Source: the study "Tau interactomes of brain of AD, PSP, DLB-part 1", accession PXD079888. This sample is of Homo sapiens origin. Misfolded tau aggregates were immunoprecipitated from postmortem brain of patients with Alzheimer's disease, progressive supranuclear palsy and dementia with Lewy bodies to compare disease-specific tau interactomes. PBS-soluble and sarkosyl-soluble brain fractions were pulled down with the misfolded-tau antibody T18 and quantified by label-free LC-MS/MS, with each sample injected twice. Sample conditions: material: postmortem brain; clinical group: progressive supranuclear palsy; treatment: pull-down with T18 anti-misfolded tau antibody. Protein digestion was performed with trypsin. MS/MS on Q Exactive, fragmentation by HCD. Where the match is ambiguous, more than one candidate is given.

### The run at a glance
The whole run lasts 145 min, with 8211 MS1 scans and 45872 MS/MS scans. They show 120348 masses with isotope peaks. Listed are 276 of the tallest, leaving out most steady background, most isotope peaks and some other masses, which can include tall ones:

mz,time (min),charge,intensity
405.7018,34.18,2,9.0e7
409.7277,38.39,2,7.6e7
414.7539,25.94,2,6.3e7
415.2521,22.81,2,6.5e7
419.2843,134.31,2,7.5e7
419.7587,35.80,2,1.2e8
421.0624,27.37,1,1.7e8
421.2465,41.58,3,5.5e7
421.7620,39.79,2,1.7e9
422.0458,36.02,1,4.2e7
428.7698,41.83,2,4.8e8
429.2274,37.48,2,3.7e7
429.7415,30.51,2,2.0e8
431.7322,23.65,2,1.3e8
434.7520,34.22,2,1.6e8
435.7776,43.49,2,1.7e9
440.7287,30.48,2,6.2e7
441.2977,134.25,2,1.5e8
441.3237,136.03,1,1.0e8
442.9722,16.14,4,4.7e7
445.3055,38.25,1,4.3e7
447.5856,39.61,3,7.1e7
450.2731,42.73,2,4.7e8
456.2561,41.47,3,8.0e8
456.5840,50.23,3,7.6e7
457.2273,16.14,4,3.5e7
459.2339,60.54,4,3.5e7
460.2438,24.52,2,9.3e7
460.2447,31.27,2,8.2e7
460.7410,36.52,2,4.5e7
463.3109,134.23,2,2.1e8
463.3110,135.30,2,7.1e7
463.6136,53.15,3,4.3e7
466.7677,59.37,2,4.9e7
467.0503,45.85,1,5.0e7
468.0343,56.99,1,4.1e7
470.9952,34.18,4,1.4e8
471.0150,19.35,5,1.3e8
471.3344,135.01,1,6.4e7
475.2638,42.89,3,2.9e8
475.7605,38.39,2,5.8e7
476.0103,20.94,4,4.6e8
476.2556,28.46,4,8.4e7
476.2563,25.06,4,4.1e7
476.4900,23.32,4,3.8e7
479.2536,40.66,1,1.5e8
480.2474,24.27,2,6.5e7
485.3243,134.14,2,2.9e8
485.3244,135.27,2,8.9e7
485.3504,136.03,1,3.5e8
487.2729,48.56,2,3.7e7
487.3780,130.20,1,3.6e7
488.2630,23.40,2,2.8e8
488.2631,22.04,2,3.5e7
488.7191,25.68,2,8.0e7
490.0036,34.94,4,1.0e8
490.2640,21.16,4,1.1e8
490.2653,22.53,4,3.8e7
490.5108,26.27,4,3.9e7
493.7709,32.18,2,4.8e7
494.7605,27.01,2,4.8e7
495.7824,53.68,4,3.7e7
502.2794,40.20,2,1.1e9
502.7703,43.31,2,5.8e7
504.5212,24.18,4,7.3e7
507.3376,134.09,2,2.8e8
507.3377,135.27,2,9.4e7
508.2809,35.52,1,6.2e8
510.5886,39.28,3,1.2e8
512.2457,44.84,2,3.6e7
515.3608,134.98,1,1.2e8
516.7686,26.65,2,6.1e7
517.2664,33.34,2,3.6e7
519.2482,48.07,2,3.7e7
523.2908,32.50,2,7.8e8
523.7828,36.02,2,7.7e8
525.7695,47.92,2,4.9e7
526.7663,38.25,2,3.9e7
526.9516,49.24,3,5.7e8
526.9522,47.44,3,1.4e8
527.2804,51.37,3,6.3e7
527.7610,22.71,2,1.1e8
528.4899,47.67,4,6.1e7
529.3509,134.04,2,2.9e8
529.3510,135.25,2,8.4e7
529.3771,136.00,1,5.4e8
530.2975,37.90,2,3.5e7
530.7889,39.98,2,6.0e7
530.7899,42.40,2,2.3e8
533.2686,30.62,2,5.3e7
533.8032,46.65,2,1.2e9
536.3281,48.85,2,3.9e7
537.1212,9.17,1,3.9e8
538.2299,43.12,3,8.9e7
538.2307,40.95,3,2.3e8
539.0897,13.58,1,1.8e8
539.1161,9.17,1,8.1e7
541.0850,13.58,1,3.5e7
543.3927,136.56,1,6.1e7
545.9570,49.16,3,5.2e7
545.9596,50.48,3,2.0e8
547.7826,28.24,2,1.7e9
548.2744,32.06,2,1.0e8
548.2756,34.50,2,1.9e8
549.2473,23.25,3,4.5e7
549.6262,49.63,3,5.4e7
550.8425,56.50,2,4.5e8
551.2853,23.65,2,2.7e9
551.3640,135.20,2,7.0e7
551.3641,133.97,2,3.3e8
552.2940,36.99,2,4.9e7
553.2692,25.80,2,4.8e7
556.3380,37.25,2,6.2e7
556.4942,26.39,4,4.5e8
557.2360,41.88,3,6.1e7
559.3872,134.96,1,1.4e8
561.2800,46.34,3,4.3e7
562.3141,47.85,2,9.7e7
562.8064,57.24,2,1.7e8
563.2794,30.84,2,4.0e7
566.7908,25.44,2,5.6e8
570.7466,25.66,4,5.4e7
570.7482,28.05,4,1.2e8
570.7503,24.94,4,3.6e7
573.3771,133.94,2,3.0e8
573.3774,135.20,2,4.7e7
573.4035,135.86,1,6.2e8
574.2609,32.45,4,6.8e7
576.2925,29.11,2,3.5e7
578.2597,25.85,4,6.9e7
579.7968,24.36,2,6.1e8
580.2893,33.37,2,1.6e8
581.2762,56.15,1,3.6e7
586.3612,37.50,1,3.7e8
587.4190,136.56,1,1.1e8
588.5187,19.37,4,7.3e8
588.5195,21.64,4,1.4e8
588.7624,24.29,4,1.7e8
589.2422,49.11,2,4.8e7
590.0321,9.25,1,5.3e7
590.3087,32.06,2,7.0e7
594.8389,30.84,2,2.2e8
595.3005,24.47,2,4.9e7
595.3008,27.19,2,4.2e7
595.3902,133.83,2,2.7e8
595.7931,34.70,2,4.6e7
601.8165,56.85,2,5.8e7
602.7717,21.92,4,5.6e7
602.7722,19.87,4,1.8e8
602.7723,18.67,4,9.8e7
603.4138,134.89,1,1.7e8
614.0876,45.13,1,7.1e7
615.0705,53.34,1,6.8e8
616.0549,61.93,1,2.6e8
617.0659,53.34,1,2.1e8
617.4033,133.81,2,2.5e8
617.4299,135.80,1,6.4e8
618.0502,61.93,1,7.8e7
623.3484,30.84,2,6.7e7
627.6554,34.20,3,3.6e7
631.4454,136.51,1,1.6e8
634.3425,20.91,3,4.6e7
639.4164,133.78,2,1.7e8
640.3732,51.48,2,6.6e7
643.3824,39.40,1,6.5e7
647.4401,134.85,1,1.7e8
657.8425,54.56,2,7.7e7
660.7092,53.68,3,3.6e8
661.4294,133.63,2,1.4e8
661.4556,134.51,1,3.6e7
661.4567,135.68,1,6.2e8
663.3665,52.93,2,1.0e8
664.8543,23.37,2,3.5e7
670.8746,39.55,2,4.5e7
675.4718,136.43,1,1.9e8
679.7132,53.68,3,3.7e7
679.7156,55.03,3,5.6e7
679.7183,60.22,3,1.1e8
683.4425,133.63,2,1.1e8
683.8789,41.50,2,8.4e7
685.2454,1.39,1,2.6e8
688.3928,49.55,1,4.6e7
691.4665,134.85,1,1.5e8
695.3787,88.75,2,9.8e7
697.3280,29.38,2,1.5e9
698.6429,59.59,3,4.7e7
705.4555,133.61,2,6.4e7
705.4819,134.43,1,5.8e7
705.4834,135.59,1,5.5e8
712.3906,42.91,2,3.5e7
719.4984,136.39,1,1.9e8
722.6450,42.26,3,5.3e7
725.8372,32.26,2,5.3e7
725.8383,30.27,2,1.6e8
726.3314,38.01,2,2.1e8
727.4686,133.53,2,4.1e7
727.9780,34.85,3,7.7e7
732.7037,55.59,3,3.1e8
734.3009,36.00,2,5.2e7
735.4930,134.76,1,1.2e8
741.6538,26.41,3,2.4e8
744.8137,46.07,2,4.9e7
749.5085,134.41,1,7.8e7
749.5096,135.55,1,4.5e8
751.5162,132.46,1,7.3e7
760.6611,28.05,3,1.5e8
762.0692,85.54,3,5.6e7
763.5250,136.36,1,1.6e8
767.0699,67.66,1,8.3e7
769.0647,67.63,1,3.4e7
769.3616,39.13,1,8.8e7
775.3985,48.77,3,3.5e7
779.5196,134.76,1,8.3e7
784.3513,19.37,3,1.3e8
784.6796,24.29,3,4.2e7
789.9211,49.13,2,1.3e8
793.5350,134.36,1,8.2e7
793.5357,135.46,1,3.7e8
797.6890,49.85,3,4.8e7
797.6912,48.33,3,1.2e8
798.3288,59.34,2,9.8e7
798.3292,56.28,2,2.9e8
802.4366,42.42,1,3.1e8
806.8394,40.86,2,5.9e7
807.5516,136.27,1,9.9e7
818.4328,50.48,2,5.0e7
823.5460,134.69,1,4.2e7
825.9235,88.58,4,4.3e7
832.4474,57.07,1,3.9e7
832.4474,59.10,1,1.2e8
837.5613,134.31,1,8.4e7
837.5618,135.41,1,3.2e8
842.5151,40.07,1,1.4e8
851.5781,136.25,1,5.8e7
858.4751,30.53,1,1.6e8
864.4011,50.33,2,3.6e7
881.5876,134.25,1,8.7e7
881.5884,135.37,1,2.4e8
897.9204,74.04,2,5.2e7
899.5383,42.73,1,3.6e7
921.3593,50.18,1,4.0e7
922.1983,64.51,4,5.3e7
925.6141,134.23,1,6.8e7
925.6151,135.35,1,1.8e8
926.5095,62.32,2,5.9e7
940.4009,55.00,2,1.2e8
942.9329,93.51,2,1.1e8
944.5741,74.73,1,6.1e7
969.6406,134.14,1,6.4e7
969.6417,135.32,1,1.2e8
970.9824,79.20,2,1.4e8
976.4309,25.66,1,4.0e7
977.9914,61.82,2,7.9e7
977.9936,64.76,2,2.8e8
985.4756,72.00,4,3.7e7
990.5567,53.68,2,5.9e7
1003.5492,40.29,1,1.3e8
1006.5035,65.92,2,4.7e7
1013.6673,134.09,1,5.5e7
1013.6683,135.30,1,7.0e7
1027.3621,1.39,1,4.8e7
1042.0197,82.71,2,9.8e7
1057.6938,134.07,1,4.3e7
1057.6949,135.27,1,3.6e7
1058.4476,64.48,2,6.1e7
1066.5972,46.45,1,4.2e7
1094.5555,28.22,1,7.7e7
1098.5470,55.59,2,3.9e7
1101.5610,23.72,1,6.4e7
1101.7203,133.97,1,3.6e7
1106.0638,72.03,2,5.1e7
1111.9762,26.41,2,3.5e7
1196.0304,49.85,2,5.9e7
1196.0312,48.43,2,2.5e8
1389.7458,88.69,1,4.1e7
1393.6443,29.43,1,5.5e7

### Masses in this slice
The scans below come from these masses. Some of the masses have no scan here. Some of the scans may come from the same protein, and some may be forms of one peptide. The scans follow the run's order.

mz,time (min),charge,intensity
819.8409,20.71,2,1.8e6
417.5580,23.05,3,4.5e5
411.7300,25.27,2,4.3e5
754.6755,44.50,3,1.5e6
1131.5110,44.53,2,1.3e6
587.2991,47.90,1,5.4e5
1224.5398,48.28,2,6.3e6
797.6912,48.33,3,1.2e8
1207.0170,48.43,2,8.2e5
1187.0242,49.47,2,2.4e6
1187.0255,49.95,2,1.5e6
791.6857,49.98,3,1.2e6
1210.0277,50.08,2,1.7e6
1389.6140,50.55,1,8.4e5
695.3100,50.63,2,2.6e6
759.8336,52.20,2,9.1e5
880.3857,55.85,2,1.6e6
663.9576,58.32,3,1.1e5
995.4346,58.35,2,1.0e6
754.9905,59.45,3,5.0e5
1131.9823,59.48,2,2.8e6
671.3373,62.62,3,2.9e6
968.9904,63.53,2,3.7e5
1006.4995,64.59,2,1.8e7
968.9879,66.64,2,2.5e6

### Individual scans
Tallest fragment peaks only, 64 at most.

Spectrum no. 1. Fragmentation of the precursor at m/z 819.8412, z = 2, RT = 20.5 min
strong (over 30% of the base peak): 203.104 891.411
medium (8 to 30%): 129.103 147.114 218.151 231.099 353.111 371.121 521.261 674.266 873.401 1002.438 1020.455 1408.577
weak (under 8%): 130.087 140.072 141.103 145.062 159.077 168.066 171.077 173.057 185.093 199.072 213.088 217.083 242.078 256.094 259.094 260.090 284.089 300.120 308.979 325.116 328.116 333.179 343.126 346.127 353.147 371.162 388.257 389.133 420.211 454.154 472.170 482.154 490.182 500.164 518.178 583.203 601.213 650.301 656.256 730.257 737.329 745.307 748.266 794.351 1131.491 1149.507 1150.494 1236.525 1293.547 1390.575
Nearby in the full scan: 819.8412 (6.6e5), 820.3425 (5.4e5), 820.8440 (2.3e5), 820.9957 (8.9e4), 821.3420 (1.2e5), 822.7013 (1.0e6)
Labelled peaks: {"147.114": "y1", "218.151": "y2", "333.179": "y3", "420.211": "y4", "521.261": "y5", "650.301": "y6", "737.329": "y7", "794.351": "y8", "891.411": "y9", "1020.455": "y10", "1149.507": "y11", "1236.525": "y12", "1293.547": "y13", "1408.577": "y14", "231.099": "b2", "346.127": "b3", "490.182": "b5", "748.266": "b7", "129.103": "y1-H2O", "130.087": "y1-NH3", "873.401": "y9-H2O", "1002.438": "y10-H2O", "1131.491": "y11-H2O", "1390.575": "y14-H2O", "213.088": "b2-H2O", "328.116": "b3-H2O", "472.170": "b5-H2O", "601.213": "b6-H2O", "730.257": "b7-H2O", "203.104": "a2", "145.062": "internal GS", "173.057": "internal DG", "199.072": "internal SE-H2O", "217.083": "internal SE", "242.078": "internal DGS-H2O", "259.094": "internal EE", "260.090": "internal DGS", "389.133": "internal EDGS"}
Suggested sequence: TEDGSEEPGSETSDAK (confidence 0.99)
Source protein: Microtubule-associated protein tau (MAPT, P10636)

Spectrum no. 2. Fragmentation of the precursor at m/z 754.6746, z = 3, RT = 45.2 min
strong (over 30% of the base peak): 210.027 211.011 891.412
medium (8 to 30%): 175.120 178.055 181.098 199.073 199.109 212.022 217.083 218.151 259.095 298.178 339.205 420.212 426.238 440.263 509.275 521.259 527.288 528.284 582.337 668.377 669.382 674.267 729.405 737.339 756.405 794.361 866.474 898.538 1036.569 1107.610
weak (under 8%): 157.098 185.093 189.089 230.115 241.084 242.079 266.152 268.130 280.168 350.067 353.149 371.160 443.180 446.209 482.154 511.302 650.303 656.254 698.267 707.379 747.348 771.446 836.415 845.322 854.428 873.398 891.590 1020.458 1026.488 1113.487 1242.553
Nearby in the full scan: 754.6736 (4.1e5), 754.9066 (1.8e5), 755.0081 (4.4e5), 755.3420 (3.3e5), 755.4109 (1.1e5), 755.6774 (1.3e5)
Compared with scan 1, this peptide measures about 623.33 Da heavier. The peaks in common include that scan's y2, y4, y5, y6, y7, y8, y9 and y10. Shifted by that mass: scan 1's b2 to 854.428 (b8 here).
Labelled peaks: {"218.151": "y2", "420.212": "y4", "521.259": "y5", "650.303": "y6", "737.339": "y7", "794.361": "y8", "891.412": "y9", "446.209": "y9^2", "1020.458": "y10", "185.093": "b2", "298.178": "b3", "426.238": "b4", "527.288": "b5", "854.428": "b8", "1026.488": "b10", "1242.553": "b12", "873.398": "y9-H2O", "280.168": "b3-H2O", "509.275": "b5-H2O", "707.379": "b7-H2O", "836.415": "b8-H2O", "157.098": "a2", "181.098": "internal TP-H2O", "189.089": "internal TS", "199.073": "internal SE-H2O", "199.109": "internal TP", "217.083": "internal SE", "230.115": "internal QT", "241.084": "internal EE-H2O", "259.095": "internal EE", "339.205": "internal PLQ", "371.160": "internal EPGS", "443.180": "internal PTED"}
Suggested sequence: SPLQTPTEDGSEEPGSETSDAK (confidence 0.99)
Source protein: Microtubule-associated protein tau (MAPT, P10636)

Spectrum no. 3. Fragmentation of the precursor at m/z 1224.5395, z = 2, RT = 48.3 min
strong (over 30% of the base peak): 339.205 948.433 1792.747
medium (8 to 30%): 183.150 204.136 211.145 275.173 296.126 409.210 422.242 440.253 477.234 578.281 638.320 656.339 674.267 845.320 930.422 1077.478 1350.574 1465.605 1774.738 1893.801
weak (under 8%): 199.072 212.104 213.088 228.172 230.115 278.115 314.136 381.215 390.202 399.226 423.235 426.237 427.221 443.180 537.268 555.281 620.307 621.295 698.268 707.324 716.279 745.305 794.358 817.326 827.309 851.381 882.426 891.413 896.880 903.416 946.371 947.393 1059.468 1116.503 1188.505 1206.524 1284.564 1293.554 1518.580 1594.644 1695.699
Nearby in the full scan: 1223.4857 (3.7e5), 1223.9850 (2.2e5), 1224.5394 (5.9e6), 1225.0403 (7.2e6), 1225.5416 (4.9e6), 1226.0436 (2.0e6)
Labelled peaks: none
Suggested sequence: none found

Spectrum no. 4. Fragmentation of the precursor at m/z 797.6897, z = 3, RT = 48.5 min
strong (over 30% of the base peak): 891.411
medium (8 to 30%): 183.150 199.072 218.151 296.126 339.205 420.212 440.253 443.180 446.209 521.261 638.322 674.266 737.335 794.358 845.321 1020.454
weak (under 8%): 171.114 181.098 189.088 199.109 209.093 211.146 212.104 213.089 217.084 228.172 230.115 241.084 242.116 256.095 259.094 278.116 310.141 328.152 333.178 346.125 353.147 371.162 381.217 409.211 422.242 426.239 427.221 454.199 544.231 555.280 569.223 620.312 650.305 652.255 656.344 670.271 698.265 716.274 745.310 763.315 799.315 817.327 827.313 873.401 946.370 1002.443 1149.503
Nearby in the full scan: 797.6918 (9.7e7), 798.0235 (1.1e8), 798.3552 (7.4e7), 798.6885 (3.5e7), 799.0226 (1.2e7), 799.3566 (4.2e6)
Against scan 2, the neutral mass is about 129.05 Da heavier. Recurring here: scan 2's y4, y5, y6, y7, y8, y9, y9^2 and y10. Shifted by that mass: that scan's b3 to 427.221 (b4 here), b4 to 555.280 (b5 here).
Labelled peaks: {"218.151": "y2", "333.178": "y3", "420.212": "y4", "521.261": "y5", "650.305": "y6", "737.335": "y7", "794.358": "y8", "891.411": "y9", "446.209": "y9^2", "1020.454": "y10", "1149.503": "y11", "217.084": "b2", "427.221": "b4", "555.280": "b5", "873.401": "y9-H2O", "1002.443": "y10-H2O", "199.072": "b2-H2O", "296.126": "b3-H2O", "409.211": "b4-H2O", "638.322": "b6-H2O", "189.088": "a2", "171.114": "internal TP-CO", "181.098": "internal TP-H2O", "183.150": "internal PL-CO", "199.109": "internal TP", "211.146": "internal PL", "212.104": "internal QT-H2O", "230.115": "internal QT", "241.084": "internal EE-H2O", "242.116": "internal PGS", "259.094": "internal EE", "310.141": "internal PTE-H2O", "328.152": "internal PTE", "339.205": "internal PLQ", "346.125": "internal TED", "371.162": "internal EPGS", "426.239": "internal SPLQ", "440.253": "internal PLQT", "443.180": "internal PTED"}
Suggested sequence: ESPLQTPTEDGSEEPGSETSDAK (confidence 0.99)
Source protein: Microtubule-associated protein tau (MAPT, P10636)

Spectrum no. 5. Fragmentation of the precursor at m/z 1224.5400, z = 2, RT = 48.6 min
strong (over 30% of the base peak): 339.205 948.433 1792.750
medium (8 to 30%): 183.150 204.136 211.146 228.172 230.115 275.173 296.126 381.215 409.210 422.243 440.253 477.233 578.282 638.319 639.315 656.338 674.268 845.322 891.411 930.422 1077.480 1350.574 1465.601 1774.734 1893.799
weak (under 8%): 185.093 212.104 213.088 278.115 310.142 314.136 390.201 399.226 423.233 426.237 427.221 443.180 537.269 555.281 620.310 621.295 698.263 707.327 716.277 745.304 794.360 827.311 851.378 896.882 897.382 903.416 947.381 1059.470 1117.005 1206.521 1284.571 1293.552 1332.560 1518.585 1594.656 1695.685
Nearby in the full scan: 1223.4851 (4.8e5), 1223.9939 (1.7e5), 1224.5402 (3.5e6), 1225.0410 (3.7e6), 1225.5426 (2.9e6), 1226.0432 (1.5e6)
Labelled peaks: none
Suggested sequence: unassigned

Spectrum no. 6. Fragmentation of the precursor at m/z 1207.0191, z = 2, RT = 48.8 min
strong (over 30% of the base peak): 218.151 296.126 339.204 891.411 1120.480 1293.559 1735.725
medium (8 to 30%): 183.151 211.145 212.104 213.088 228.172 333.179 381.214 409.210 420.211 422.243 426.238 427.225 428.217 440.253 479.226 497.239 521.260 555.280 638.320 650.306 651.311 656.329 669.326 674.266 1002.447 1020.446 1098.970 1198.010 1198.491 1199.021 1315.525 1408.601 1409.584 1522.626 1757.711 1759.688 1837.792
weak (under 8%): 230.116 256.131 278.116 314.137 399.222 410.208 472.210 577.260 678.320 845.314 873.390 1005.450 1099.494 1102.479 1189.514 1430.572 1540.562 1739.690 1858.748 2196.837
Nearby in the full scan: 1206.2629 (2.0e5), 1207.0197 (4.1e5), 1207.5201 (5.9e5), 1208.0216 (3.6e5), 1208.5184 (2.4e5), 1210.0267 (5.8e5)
Relative to scan 4, the neutral mass is about 21.98 Da heavier. Recurring here: scan 4's b5, y2, y3, y4, y5, y6, y9 and y10.
Labelled peaks: {"218.151": "y2", "333.179": "y3", "420.211": "y4", "521.260": "y5", "650.306": "y6", "891.411": "y9", "1020.446": "y10", "1293.559": "y13", "1430.572": "y14", "1757.711": "y17", "1858.748": "y18", "1098.970": "y21^2", "314.137": "b3", "427.225": "b4", "555.280": "b5", "656.329": "b6", "1120.480": "b10", "1522.626": "b14", "873.390": "y9-H2O", "1002.447": "y10-H2O", "1739.690": "y17-H2O", "296.126": "b3-H2O", "409.210": "b4-H2O", "638.320": "b6-H2O", "1102.479": "b10-H2O", "1198.010": "precursor-H2O^2", "1198.491": "precursor-NH3^2", "183.151": "internal PL-CO", "211.145": "internal PL", "212.104": "internal QT-H2O", "230.116": "internal QT", "339.204": "internal PLQ", "426.238": "internal SPLQ", "428.217": "internal QTPT", "440.253": "internal PLQT", "472.210": "internal PGSET"}
Suggested sequence: ESPLQTPTEDGSEEPGSETSDAK with a sodium ion in place of a proton (+21.982 Da) (unlocalised) (confidence 0.90)
Source protein: Microtubule-associated protein tau (MAPT, P10636)

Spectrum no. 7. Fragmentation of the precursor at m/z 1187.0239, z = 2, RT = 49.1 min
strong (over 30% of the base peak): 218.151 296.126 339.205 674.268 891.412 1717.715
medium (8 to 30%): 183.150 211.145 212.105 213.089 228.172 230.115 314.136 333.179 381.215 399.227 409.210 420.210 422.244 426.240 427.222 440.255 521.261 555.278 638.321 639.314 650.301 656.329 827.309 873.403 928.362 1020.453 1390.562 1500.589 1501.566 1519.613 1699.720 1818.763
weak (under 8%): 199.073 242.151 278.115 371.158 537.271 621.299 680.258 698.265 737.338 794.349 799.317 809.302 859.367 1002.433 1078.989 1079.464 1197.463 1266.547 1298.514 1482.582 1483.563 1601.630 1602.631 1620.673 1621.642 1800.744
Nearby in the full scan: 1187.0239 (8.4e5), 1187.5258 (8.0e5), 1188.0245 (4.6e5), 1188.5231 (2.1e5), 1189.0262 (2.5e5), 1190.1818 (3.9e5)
Compared with scan 4, this peptide measures about 18.01 Da lighter. Recurring here: scan 4's y3, y4, y5, y6, y7, y8, y9 and y10.
Labelled peaks: {"218.151": "y2", "333.179": "y3", "420.210": "y4", "521.261": "y5", "650.301": "y6", "737.338": "y7", "794.349": "y8", "891.412": "y9", "1020.453": "y10", "1390.562": "y14", "1519.613": "y15", "1620.673": "y16", "1717.715": "y17", "859.367": "y17^2", "1818.763": "y18", "1078.989": "y21^2", "314.136": "b3", "427.222": "b4", "555.278": "b5", "656.329": "b6", "873.403": "y9-H2O", "1002.433": "y10-H2O", "1602.631": "y16-H2O", "1699.720": "y17-H2O", "1800.744": "y18-H2O", "199.073": "b2-H2O", "296.126": "b3-H2O", "409.210": "b4-H2O", "537.271": "b5-H2O", "638.321": "b6-H2O", "399.227": "a4", "183.150": "internal PL-CO", "211.145": "internal PL", "212.105": "internal QT-H2O", "230.115": "internal QT", "242.151": "internal LQ", "339.205": "internal PLQ", "371.158": "internal EPGS", "426.240": "internal SPLQ", "440.255": "internal PLQT"}
Suggested sequence: ESPLQTPTED[Dehydrated]GSEEPGSETSDAK (confidence 0.65); else ESPLQTPTEDGS[Dehydrated]EEPGSETSDAK (confidence 0.20); else ESPLQTPTEDGSE[Dehydrated]EPGSETSDAK (confidence 0.05)
Localization is not certain.
Source protein: Microtubule-associated protein tau (MAPT, P10636)

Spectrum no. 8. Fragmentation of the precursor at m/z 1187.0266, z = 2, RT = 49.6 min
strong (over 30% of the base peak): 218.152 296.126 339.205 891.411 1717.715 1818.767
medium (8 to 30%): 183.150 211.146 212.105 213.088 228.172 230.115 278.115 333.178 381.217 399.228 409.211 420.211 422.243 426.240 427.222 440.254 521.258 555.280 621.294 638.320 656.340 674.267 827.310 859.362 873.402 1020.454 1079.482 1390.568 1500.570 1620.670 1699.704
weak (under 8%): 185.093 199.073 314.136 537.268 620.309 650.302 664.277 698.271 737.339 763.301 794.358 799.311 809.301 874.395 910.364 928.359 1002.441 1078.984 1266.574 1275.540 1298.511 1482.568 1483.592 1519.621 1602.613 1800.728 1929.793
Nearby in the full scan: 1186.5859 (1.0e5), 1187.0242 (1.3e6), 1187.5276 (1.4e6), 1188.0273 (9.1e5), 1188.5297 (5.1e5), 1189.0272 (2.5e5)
Labelled peaks: {"218.152": "y2", "333.178": "y3", "420.211": "y4", "521.258": "y5", "650.302": "y6", "737.339": "y7", "794.358": "y8", "891.411": "y9", "1020.454": "y10", "1275.540": "y13", "1390.568": "y14", "1519.621": "y15", "1620.670": "y16", "1717.715": "y17", "859.362": "y17^2", "1818.767": "y18", "1078.984": "y21^2", "314.136": "b3", "427.222": "b4", "555.280": "b5", "873.402": "y9-H2O", "1002.441": "y10-H2O", "1699.704": "y17-H2O", "1929.793": "y19-NH3", "199.073": "b2-H2O", "296.126": "b3-H2O", "409.211": "b4-H2O", "537.268": "b5-H2O", "638.320": "b6-H2O", "399.228": "a4", "183.150": "internal PL-CO", "185.093": "internal SP", "211.146": "internal PL", "212.105": "internal QT-H2O", "230.115": "internal QT", "339.205": "internal PLQ", "426.240": "internal SPLQ", "440.254": "internal PLQT", "1079.482": "y21^2 iso1"}
Suggested sequence: ESPLQTPTEDGS[Dehydrated]EEPGSETSDAK (confidence 0.50); else ESPLQTPTED[Dehydrated]GSEEPGSETSDAK (confidence 0.25); else ESPLQTPTEDGSE[Dehydrated]EPGSETSDAK (confidence 0.15)
Localization is not certain.
Source protein: Microtubule-associated protein tau (MAPT, P10636)

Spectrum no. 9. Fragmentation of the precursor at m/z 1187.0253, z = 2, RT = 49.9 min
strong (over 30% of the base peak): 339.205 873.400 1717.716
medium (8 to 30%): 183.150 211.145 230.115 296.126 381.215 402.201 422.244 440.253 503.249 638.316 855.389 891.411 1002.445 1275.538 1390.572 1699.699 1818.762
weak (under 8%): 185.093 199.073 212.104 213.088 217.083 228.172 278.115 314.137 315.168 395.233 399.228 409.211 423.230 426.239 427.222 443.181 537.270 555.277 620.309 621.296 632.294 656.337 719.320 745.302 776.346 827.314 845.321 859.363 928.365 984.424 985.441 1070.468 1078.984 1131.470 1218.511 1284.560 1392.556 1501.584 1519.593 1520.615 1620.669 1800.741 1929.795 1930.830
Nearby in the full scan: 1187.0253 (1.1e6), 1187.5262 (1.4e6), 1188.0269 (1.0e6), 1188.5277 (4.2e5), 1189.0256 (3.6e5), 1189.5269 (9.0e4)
Against scan 4, this peptide measures about 18.01 Da lighter. The peaks in common include scan 4's b2, b4 and b5. Shifted by that mass: scan 4's y3 to 315.168, y4 to 402.201, y5 to 503.249, y6 to 632.294, y7 to 719.320.
Labelled peaks: {"315.168": "y3", "402.201": "y4", "503.249": "y5", "632.294": "y6", "719.320": "y7", "776.346": "y8", "873.400": "y9", "1002.445": "y10", "1218.511": "y12", "1275.538": "y13", "1390.572": "y14", "1620.669": "y16", "1717.716": "y17", "859.363": "y17^2", "1818.762": "y18", "1078.984": "y21^2", "217.083": "b2", "314.137": "b3", "427.222": "b4", "555.277": "b5", "656.337": "b6", "855.389": "y9-H2O", "984.424": "y10-H2O", "1501.584": "y15-H2O", "1699.699": "y17-H2O", "1800.741": "y18-H2O", "1929.795": "y19-NH3", "1070.468": "y21-NH3^2", "199.073": "b2-H2O", "296.126": "b3-H2O", "409.211": "b4-H2O", "537.270": "b5-H2O", "638.316": "b6-H2O", "399.228": "a4", "183.150": "internal PL-CO", "185.093": "internal SP", "211.145": "internal PL", "212.104": "internal QT-H2O", "230.115": "internal QT", "339.205": "internal PLQ", "426.239": "internal SPLQ", "440.253": "internal PLQT", "443.181": "internal PTED"}
Suggested sequence: ESPLQTPTEDGSEEPGSETSD[Dehydrated]AK (confidence 0.85)
Source protein: Microtubule-associated protein tau (MAPT, P10636)

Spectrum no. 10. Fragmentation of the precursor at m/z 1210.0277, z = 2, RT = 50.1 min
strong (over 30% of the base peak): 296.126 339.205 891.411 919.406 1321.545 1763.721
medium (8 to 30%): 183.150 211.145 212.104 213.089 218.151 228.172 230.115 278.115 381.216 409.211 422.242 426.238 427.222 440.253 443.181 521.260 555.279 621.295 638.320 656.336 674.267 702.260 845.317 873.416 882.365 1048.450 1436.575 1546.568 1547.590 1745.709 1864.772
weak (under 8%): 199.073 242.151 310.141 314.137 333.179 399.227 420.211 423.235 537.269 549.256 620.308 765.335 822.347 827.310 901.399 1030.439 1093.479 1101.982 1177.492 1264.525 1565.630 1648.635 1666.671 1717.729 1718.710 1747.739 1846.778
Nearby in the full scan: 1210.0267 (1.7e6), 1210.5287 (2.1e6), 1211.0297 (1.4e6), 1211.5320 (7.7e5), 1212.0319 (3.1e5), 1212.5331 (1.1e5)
Relative to scan 4, the neutral mass is about 27.99 Da heavier. Recurring here: scan 4's b4, b5, y2, y3 and y4. Shifted by that mass: scan 4's y5 to 549.256, y7 to 765.335, y8 to 822.347, y9 to 919.406, y10 to 1048.450.
Labelled peaks: {"218.151": "y2", "333.179": "y3", "420.211": "y4", "549.256": "y5", "765.335": "y7", "822.347": "y8", "919.406": "y9", "1048.450": "y10", "1177.492": "y11", "1264.525": "y12", "1321.545": "y13", "1436.575": "y14", "1565.630": "y15", "1666.671": "y16", "1763.721": "y17", "882.365": "y17^2", "1864.772": "y18", "1101.982": "y21^2", "314.137": "b3", "427.222": "b4", "555.279": "b5", "656.336": "b6", "901.399": "y9-H2O", "1030.439": "y10-H2O", "1745.709": "y17-H2O", "1093.479": "y21-NH3^2", "199.073": "b2-H2O", "296.126": "b3-H2O", "409.211": "b4-H2O", "537.269": "b5-H2O", "638.320": "b6-H2O", "399.227": "a4", "183.150": "internal PL-CO", "211.145": "internal PL", "212.104": "internal QT-H2O", "230.115": "internal QT", "242.151": "internal LQ", "339.205": "internal PLQ", "426.238": "internal SPLQ", "440.253": "internal PLQT", "443.181": "internal PTED"}
Suggested sequence: ESPLQTPTEDGSEEPGSET[Formyl]SDAK (confidence 0.50); else ESPLQTPTEDGSEEPGS[Formyl]ETSDAK (confidence 0.35)
Localization is not certain.
Source protein: Microtubule-associated protein tau (MAPT, P10636)

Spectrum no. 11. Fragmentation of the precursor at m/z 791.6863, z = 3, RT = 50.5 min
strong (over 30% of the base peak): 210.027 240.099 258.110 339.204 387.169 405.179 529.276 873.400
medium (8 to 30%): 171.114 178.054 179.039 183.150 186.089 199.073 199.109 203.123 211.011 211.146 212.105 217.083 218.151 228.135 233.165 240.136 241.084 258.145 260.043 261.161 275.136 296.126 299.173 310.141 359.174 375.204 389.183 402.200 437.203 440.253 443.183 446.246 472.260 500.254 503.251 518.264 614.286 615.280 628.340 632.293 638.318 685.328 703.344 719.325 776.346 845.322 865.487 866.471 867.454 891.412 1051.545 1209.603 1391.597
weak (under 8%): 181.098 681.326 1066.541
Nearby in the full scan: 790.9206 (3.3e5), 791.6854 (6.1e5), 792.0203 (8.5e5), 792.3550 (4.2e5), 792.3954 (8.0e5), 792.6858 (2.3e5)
Labelled peaks: {"218.151": "y2", "402.200": "y4", "503.251": "y5", "632.293": "y6", "719.325": "y7", "776.346": "y8", "873.400": "y9", "437.203": "y9^2", "217.083": "b2", "614.286": "y6-H2O", "199.073": "b2-H2O", "296.126": "b3-H2O", "638.318": "b6-H2O"}
Suggested sequence: ESPLQTPTEDGSEEPGSETSD[Dehydrated]AK (confidence 0.30); else ESPLQTPTEDGSEEPGSETS[Dehydrated]DAK (confidence 0.10)
Localization is not certain.
Source protein: Microtubule-associated protein tau (MAPT, P10636), if the peptide is right

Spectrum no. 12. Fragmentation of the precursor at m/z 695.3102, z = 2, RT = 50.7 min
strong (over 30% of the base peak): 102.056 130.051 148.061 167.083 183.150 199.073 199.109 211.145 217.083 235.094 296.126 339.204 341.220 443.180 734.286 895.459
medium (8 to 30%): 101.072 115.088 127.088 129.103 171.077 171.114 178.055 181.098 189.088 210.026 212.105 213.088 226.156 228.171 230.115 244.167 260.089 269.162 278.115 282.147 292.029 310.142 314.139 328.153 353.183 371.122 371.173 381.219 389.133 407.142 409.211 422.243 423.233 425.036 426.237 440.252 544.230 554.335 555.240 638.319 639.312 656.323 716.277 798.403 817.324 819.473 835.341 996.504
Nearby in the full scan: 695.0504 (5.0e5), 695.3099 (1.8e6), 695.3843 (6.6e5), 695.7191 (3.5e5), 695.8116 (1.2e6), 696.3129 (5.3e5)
Against scan 9, the neutral mass is about 983.43 Da lighter. Recurring here: scan 9's b2, b3 and b6. Moved by the same mass: that scan's y14 to 407.142 (y4 here), y17 to 734.286 (y7 here), y18 to 835.341 (y8 here).
Labelled peaks: {"148.061": "y1", "235.094": "y2", "407.142": "y4", "734.286": "y7", "835.341": "y8", "217.083": "b2", "314.139": "b3", "656.323": "b6", "130.051": "y1-H2O", "389.133": "y4-H2O", "716.277": "y7-H2O", "817.324": "y8-H2O", "199.073": "b2-H2O", "296.126": "b3-H2O", "409.211": "b4-H2O", "638.319": "b6-H2O", "639.312": "b6-NH3", "102.056": "a1", "189.088": "a2", "260.089": "internal DGS", "310.142": "internal PTE-H2O", "328.153": "internal PTE", "339.204": "internal PLQ", "426.237": "internal SPLQ", "440.252": "internal PLQT", "443.180": "internal PTED", "101.072": "immonium Q"}
Suggested sequence: ESPLQTPTEDGSE (confidence 0.99)
Source protein: Microtubule-associated protein tau (MAPT, P10636)

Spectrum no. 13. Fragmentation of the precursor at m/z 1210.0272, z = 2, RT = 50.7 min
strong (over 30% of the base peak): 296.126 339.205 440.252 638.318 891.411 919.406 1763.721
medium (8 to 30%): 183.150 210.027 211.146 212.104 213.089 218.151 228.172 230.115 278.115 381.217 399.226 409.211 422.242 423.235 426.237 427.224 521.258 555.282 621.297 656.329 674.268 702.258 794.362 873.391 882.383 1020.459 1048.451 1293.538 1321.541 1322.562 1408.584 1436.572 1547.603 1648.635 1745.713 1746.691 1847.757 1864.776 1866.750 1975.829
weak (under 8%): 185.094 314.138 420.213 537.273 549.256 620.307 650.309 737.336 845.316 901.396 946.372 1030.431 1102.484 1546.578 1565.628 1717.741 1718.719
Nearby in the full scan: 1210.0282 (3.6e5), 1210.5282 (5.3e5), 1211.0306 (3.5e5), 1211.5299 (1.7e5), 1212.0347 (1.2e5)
Labelled peaks: {"218.151": "y2", "420.213": "y4", "521.258": "y5", "650.309": "y6", "737.336": "y7", "794.362": "y8", "891.411": "y9", "1020.459": "y10", "1321.541": "y13", "1436.572": "y14", "1565.628": "y15", "1763.721": "y17", "1864.776": "y18", "314.138": "b3", "427.224": "b4", "555.282": "b5", "656.329": "b6", "873.391": "y9-H2O", "1547.603": "y15-H2O", "1745.713": "y17-H2O", "1746.691": "y17-NH3", "1847.757": "y18-NH3", "1975.829": "y19-NH3", "296.126": "b3-H2O", "409.211": "b4-H2O", "537.273": "b5-H2O", "638.318": "b6-H2O", "399.226": "a4", "183.150": "internal PL-CO", "185.094": "internal SP", "211.146": "internal PL", "212.104": "internal QT-H2O", "230.115": "internal QT", "339.205": "internal PLQ", "426.237": "internal SPLQ", "440.252": "internal PLQT"}
Suggested sequence: ESPLQTPTEDGS[Formyl]EEPGSETSDAK (confidence 0.45); else ESPLQTPTEDGSEEPGS[Formyl]ETSDAK (confidence 0.05)
Localization is not certain.
Source protein: Microtubule-associated protein tau (MAPT, P10636), if the peptide is right

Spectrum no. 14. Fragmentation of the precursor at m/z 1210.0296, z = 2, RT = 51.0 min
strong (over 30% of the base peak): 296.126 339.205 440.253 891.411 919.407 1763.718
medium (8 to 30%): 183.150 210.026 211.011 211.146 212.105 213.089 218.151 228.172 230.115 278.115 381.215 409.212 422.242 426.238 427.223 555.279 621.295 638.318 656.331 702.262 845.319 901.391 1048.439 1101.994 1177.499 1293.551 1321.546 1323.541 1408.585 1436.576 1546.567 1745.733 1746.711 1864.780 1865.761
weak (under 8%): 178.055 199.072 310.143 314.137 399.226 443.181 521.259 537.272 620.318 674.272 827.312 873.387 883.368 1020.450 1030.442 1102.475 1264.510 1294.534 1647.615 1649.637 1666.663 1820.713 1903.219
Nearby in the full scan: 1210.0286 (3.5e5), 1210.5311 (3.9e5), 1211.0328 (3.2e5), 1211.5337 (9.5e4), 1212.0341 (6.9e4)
Compared with scan 4, the neutral mass is about 28.00 Da heavier. The peaks in common include that scan's b4, b5, y2 and y5. Shifted by that mass: that scan's y9 to 919.407, y10 to 1048.439, y11 to 1177.499.
Labelled peaks: {"218.151": "y2", "521.259": "y5", "919.407": "y9", "1048.439": "y10", "1177.499": "y11", "1264.510": "y12", "1321.546": "y13", "1436.576": "y14", "1666.663": "y16", "1763.718": "y17", "1864.780": "y18", "1101.994": "y21^2", "314.137": "b3", "427.223": "b4", "555.279": "b5", "656.331": "b6", "901.391": "y9-H2O", "1030.442": "y10-H2O", "1649.637": "y16-NH3", "1745.733": "y17-H2O", "1746.711": "y17-NH3", "199.072": "b2-H2O", "296.126": "b3-H2O", "409.212": "b4-H2O", "537.272": "b5-H2O", "638.318": "b6-H2O", "399.226": "a4", "183.150": "internal PL-CO", "211.146": "internal PL", "212.105": "internal QT-H2O", "230.115": "internal QT", "339.205": "internal PLQ", "426.238": "internal SPLQ", "440.253": "internal PLQT", "443.181": "internal PTED"}
Suggested sequence: ESPLQTPTEDGSEEPGS[Formyl]ETSDAK (confidence 0.80)
Source protein: Microtubule-associated protein tau (MAPT, P10636), if the peptide is right

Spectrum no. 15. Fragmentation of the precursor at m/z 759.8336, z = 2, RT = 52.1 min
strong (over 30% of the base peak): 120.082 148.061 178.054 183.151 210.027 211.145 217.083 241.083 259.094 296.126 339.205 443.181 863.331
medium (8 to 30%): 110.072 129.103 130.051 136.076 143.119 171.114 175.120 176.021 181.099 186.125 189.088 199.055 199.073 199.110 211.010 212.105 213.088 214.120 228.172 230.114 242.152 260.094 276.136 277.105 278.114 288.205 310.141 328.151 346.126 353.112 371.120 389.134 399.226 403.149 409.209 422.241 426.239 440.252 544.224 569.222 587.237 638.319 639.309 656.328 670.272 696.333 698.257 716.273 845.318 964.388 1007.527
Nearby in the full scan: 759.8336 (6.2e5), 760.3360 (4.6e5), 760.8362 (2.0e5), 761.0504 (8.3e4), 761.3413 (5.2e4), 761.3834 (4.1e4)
Relative to scan 12, this peptide measures about 129.05 Da heavier. The peaks in common include that scan's b2, b6 and y1. Moved by the same mass: scan 12's y7 to 863.331 (y8 here), y8 to 964.388 (y9 here).
Labelled peaks: {"148.061": "y1", "277.105": "y2", "863.331": "y8", "964.388": "y9", "217.083": "b2", "656.328": "b6", "130.051": "y1-H2O", "259.094": "y2-H2O", "346.126": "y3-H2O", "403.149": "y4-H2O", "845.318": "y8-H2O", "199.073": "b2-H2O", "296.126": "b3-H2O", "409.209": "b4-H2O", "638.319": "b6-H2O", "639.309": "b6-NH3", "189.088": "a2", "310.141": "internal PTE-H2O", "328.151": "internal PTE", "339.205": "internal PLQ", "389.134": "internal EDGS", "426.239": "internal SPLQ", "440.252": "internal PLQT", "443.181": "internal PTED", "587.237": "internal PTEDGS"}
Suggested sequence: ESPLQTPTEDGSEE (confidence 0.90)
Source protein: Microtubule-associated protein tau (MAPT, P10636)

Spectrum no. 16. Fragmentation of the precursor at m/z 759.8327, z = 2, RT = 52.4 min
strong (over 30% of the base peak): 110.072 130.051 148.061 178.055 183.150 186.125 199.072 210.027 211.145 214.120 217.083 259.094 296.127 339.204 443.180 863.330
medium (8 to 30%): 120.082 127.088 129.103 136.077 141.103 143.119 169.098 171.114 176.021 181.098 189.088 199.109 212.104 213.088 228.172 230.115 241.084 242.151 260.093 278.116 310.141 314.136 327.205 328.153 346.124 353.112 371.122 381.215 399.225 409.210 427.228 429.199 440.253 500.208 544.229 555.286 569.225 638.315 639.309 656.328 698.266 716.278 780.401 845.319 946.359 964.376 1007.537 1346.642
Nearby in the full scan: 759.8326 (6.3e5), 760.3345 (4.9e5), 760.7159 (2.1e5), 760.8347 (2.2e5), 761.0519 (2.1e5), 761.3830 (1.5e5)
Same precursor as scan 15 and at about the same time. Recurring here: that scan's b2, b6, y1, y8 and y9.
Labelled peaks: {"148.061": "y1", "863.330": "y8", "964.376": "y9", "217.083": "b2", "314.136": "b3", "555.286": "b5", "656.328": "b6", "130.051": "y1-H2O", "259.094": "y2-H2O", "346.124": "y3-H2O", "845.319": "y8-H2O", "946.359": "y9-H2O", "199.072": "b2-H2O", "296.127": "b3-H2O", "409.210": "b4-H2O", "638.315": "b6-H2O", "189.088": "a2", "310.141": "internal PTE-H2O", "328.153": "internal PTE", "339.204": "internal PLQ", "429.199": "internal TPTE", "440.253": "internal PLQT", "443.180": "internal PTED"}
Suggested sequence: ESPLQTPTEDGSEE (confidence 0.90)
Source protein: Microtubule-associated protein tau (MAPT, P10636)

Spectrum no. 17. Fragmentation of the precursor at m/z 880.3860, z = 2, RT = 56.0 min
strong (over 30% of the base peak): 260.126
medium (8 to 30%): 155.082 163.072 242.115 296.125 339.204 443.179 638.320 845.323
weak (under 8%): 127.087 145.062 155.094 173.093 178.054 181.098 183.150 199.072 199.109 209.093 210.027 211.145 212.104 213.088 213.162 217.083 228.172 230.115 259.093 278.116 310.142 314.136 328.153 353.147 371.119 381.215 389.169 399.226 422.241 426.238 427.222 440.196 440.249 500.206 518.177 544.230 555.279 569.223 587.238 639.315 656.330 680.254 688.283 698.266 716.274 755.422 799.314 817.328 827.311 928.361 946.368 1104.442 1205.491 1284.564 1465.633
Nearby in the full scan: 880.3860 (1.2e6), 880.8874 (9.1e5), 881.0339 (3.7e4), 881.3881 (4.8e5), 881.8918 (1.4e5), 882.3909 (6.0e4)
Against scan 15, this peptide measures about 241.10 Da heavier. Shared peaks include scan 15's b2 and b6. Moved by the same mass: that scan's y1 to 389.169 (y4 here), y8 to 1104.442 (y11 here), y9 to 1205.491 (y12 here).
Labelled peaks: {"163.072": "y2", "260.126": "y3", "389.169": "y4", "1104.442": "y11", "1205.491": "y12", "217.083": "b2", "314.136": "b3", "427.222": "b4", "555.279": "b5", "656.330": "b6", "145.062": "y2-H2O", "242.115": "y3-H2O", "500.206": "y5-H2O", "587.238": "y6-H2O", "199.072": "b2-H2O", "296.125": "b3-H2O", "638.320": "b6-H2O", "399.226": "a4", "127.087": "internal PG-CO", "155.082": "internal PG", "181.098": "internal TP-H2O", "183.150": "internal PL-CO", "199.109": "internal TP", "211.145": "internal PL", "212.104": "internal QT-H2O", "230.115": "internal QT", "259.093": "internal EE", "310.142": "internal PTE-H2O", "328.153": "internal PTE", "339.204": "internal PLQ", "426.238": "internal SPLQ", "443.179": "internal PTED"}
Suggested sequence: ESPLQTPTEDGSEEPGS (confidence 0.99)
Source protein: Microtubule-associated protein tau (MAPT, P10636)

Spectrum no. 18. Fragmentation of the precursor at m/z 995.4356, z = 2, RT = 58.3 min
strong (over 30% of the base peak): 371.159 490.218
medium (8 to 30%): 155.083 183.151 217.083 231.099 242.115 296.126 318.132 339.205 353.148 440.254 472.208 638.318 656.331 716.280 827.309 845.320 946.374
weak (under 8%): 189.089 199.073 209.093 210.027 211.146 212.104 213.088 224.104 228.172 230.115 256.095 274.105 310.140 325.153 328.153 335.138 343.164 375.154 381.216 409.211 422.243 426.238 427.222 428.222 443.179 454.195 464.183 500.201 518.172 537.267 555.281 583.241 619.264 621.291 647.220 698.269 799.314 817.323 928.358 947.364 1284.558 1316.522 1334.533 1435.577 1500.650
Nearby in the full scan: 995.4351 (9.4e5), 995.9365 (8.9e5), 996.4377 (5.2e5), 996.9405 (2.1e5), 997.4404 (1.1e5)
Relative to scan 17, the neutral mass is about 230.10 Da heavier. Shared peaks include that scan's b2, b4, b5 and b6. Shifted by that mass: that scan's y3 to 490.218 (y5 here), y4 to 619.264 (y6 here), y11 to 1334.533 (y13 here), y12 to 1435.577 (y14 here).
Labelled peaks: {"490.218": "y5", "619.264": "y6", "1334.533": "y13", "1435.577": "y14", "217.083": "b2", "427.222": "b4", "555.281": "b5", "656.331": "b6", "1500.650": "b14", "231.099": "y2-H2O", "318.132": "y3-H2O", "375.154": "y4-H2O", "472.208": "y5-H2O", "817.323": "y8-H2O", "1316.522": "y13-H2O", "199.073": "b2-H2O", "296.126": "b3-H2O", "409.211": "b4-H2O", "537.267": "b5-H2O", "638.318": "b6-H2O", "189.089": "a2", "155.083": "internal PG", "183.151": "internal PL-CO", "211.146": "internal PL", "212.104": "internal QT-H2O", "224.104": "internal PGS-H2O", "230.115": "internal QT", "242.115": "internal PGS", "256.095": "internal GSE-H2O", "274.105": "internal GSE", "310.140": "internal PTE-H2O", "328.153": "internal PTE", "339.205": "internal PLQ", "371.159": "internal EPGS", "426.238": "internal SPLQ", "440.254": "internal PLQT", "443.179": "internal PTED", "500.201": "internal PTEDG"}
Suggested sequence: ESPLQTPTEDGSEEPGSET (confidence 0.90)
Source protein: Microtubule-associated protein tau (MAPT, P10636)

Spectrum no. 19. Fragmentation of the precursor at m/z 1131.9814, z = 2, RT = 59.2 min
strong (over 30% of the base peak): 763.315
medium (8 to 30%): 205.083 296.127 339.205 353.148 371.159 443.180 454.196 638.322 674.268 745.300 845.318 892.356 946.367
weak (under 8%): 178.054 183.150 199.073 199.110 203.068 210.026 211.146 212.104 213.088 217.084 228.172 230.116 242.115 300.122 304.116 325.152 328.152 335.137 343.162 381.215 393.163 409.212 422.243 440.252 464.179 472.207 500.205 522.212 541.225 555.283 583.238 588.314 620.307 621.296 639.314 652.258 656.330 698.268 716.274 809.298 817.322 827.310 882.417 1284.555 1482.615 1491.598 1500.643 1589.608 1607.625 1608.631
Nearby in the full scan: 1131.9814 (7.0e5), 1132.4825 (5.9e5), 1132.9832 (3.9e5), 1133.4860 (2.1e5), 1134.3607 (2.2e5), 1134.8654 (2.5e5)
Relative to scan 4, this peptide measures about 128.10 Da lighter. The peaks in common include scan 4's b2 and b5. Moved by the same mass: scan 4's y3 to 205.083 (y2 here), y5 to 393.163 (y4 here), y6 to 522.212 (y5 here), y9 to 763.315 (y8 here), y10 to 892.356 (y9 here).
Labelled peaks: {"205.083": "y2", "393.163": "y4", "522.212": "y5", "763.315": "y8", "892.356": "y9", "1607.625": "y16", "217.084": "b2", "555.283": "b5", "656.330": "b6", "1500.643": "b14", "745.300": "y8-H2O", "1589.608": "y16-H2O", "199.073": "b2-H2O", "296.127": "b3-H2O", "409.212": "b4-H2O", "638.322": "b6-H2O", "1482.615": "b14-H2O", "242.115": "internal PGS", "304.116": "internal TSD", "328.152": "internal PTE", "339.205": "internal PLQ", "371.159": "internal EPGS", "440.252": "internal PLQT", "443.180": "internal PTED", "472.207": "internal PGSET", "500.205": "internal PTEDG", "1608.631": "y16 iso1"}
Suggested sequence: ESPLQTPTEDGSEEPGSETSDA (confidence 0.90)
Source protein: Microtubule-associated protein tau (MAPT, P10636)

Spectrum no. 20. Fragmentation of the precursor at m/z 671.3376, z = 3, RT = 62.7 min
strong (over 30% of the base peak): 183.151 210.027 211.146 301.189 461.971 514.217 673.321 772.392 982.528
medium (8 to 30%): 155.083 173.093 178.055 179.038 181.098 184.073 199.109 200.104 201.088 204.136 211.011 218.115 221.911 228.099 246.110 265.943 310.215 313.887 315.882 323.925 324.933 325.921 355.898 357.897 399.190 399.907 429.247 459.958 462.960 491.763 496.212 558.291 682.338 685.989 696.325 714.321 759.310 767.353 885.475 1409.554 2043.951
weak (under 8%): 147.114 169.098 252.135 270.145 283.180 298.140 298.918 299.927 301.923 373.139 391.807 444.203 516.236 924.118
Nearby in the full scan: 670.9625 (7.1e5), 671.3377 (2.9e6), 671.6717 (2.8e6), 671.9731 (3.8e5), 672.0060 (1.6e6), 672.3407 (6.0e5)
Labelled peaks: {"147.114": "y1", "204.136": "y2", "301.189": "y3", "429.247": "y5", "558.291": "y6", "673.321": "y7", "772.392": "y8", "885.475": "y9", "982.528": "y10", "491.763": "y10^2", "246.110": "b2", "444.203": "b4", "759.310": "b7", "283.180": "y3-H2O", "228.099": "b2-H2O", "218.115": "a2", "252.135": "internal PTA-H2O", "270.145": "internal PTA", "310.215": "internal PLV", "373.139": "internal DEGA", "399.190": "internal PTAE", "514.217": "internal PTAED"}
Suggested sequence: [Carbamidomethyl]-STPTAEDVTAPLVDEGAPGK (confidence 0.75)
Source protein: Microtubule-associated protein tau (MAPT, P10636), if the peptide is right

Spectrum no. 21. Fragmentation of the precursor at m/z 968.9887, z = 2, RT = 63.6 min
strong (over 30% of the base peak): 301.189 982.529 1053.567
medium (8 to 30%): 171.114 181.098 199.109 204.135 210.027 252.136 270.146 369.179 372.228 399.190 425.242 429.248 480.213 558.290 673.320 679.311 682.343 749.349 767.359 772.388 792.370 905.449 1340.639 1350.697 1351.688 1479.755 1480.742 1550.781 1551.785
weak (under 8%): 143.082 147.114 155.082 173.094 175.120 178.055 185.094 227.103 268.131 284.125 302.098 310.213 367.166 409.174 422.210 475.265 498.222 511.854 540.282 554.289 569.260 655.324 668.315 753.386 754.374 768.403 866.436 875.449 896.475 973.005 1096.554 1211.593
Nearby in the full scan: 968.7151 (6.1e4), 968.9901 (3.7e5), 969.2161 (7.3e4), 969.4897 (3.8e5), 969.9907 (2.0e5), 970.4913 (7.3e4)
Labelled peaks: {"147.114": "y1", "204.135": "y2", "301.189": "y3", "372.228": "y4", "429.248": "y5", "558.290": "y6", "673.320": "y7", "772.388": "y8", "982.529": "y10", "1053.567": "y11", "1350.697": "y14", "1550.781": "y16", "540.282": "y6-H2O", "754.374": "y8-H2O", "866.436": "y18-NH3^2", "268.131": "b3-H2O", "369.179": "b4-H2O", "569.260": "b6-H2O", "155.082": "internal PG", "171.114": "internal TP-CO", "173.094": "internal TA", "181.098": "internal TP-H2O", "199.109": "internal TP", "252.136": "internal PTA-H2O", "270.146": "internal PTA", "302.098": "internal DEG", "310.213": "internal PLV", "399.190": "internal PTAE", "425.242": "internal PLVD", "554.289": "internal PLVDE", "1551.785": "y16 iso1"}
Suggested sequence: STPTAED[Dehydrated]VTAPLVDEGAPGK (confidence 0.70); else STPTAEDVT[Dehydrated]APLVDEGAPGK (confidence 0.10)
Localization is not certain.
Source protein: Microtubule-associated protein tau (MAPT, P10636), if the peptide is right

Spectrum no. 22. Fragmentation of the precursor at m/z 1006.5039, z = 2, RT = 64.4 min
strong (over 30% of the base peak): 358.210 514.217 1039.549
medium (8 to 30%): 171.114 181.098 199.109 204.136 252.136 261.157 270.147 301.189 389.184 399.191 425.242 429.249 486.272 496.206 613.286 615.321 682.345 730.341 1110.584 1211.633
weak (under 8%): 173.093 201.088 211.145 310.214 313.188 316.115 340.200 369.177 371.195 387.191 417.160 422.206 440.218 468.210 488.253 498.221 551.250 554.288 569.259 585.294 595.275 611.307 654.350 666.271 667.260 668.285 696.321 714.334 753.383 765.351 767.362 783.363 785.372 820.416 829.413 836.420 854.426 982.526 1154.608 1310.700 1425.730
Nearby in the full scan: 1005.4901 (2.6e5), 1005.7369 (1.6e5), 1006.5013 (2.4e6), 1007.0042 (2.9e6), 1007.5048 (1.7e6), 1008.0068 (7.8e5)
Labelled peaks: none
Suggested sequence: no peptide assigned

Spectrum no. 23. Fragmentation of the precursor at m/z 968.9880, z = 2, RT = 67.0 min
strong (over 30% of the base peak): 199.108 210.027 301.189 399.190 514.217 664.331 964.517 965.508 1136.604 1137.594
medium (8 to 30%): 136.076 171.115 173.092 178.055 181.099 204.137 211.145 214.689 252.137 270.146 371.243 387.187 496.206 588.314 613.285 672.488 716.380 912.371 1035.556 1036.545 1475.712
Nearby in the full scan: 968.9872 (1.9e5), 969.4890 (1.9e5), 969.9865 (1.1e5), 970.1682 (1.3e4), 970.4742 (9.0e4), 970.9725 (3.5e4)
Labelled peaks: {"204.137": "y2", "301.189": "y3", "964.517": "y10", "1035.556": "y11", "1136.604": "y12", "387.187": "b4", "252.137": "internal PTA-H2O", "270.146": "internal PTA", "399.190": "internal PTAE", "514.217": "internal PTAED", "613.285": "internal PTAEDV"}
Suggested sequence: STPTAEDVTAPLVD[Dehydrated]EGAPGK (confidence 0.35)
Source protein: Microtubule-associated protein tau (MAPT, P10636), if the peptide is right

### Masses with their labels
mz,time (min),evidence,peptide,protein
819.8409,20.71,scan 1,TEDGSEEPGSETSDAK,MAPT
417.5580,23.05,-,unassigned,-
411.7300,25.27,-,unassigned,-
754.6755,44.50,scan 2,SPLQTPTEDGSEEPGSETSDAK,MAPT
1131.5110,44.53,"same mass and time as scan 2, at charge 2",SPLQTPTEDGSEEPGSETSDAK,MAPT
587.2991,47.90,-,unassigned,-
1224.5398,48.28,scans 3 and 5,unassigned,-
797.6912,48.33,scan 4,ESPLQTPTEDGSEEPGSETSDAK,MAPT
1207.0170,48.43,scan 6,ESPLQTPTEDGSEEPGSETSDAK + a sodium ion in place of a proton (+21.982 Da) (site open),MAPT
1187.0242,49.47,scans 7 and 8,ESPLQTPTED[Dehydrated]GSEEPGSETSDAK (site uncertain),MAPT
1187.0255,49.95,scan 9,ESPLQTPTEDGSEEPGSETSD[Dehydrated]AK,MAPT
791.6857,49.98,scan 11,ESPLQTPTEDGSEEPGSETSD[Dehydrated]AK (only a guess),"MAPT, if the peptide is right"
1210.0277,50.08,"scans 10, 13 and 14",ESPLQTPTEDGSEEPGS[Formyl]ETSDAK (uncertain),"MAPT, if the peptide is right"
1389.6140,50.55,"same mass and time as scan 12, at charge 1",ESPLQTPTEDGSE,MAPT
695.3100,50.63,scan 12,ESPLQTPTEDGSE,MAPT
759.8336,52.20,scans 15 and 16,ESPLQTPTEDGSEE,MAPT
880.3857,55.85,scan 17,ESPLQTPTEDGSEEPGS,MAPT
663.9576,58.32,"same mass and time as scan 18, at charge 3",ESPLQTPTEDGSEEPGSET,MAPT
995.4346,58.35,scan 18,ESPLQTPTEDGSEEPGSET,MAPT
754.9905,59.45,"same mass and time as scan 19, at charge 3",ESPLQTPTEDGSEEPGSETSDA,MAPT
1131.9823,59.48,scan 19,ESPLQTPTEDGSEEPGSETSDA,MAPT
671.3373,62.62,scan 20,[Carbamidomethyl]-STPTAEDVTAPLVDEGAPGK (uncertain),"MAPT, if the peptide is right"
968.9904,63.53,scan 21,STPTAED[Dehydrated]VTAPLVDEGAPGK (uncertain),"MAPT, if the peptide is right"
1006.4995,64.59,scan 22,unassigned,-
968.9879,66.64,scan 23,STPTAEDVTAPLVD[Dehydrated]EGAPGK (only a guess),"MAPT, if the peptide is right"

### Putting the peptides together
- Scans 1, 2, 4, 6, 7, 8, 9, 10, 12, 15, 16, 17, 18 and 19: 8 peptides of Microtubule-associated protein tau (MAPT, P10636). These scans cover residues 45-67 of its 758 residues. Scans 11, 13, 14, 20, 21 and 23 may belong here too.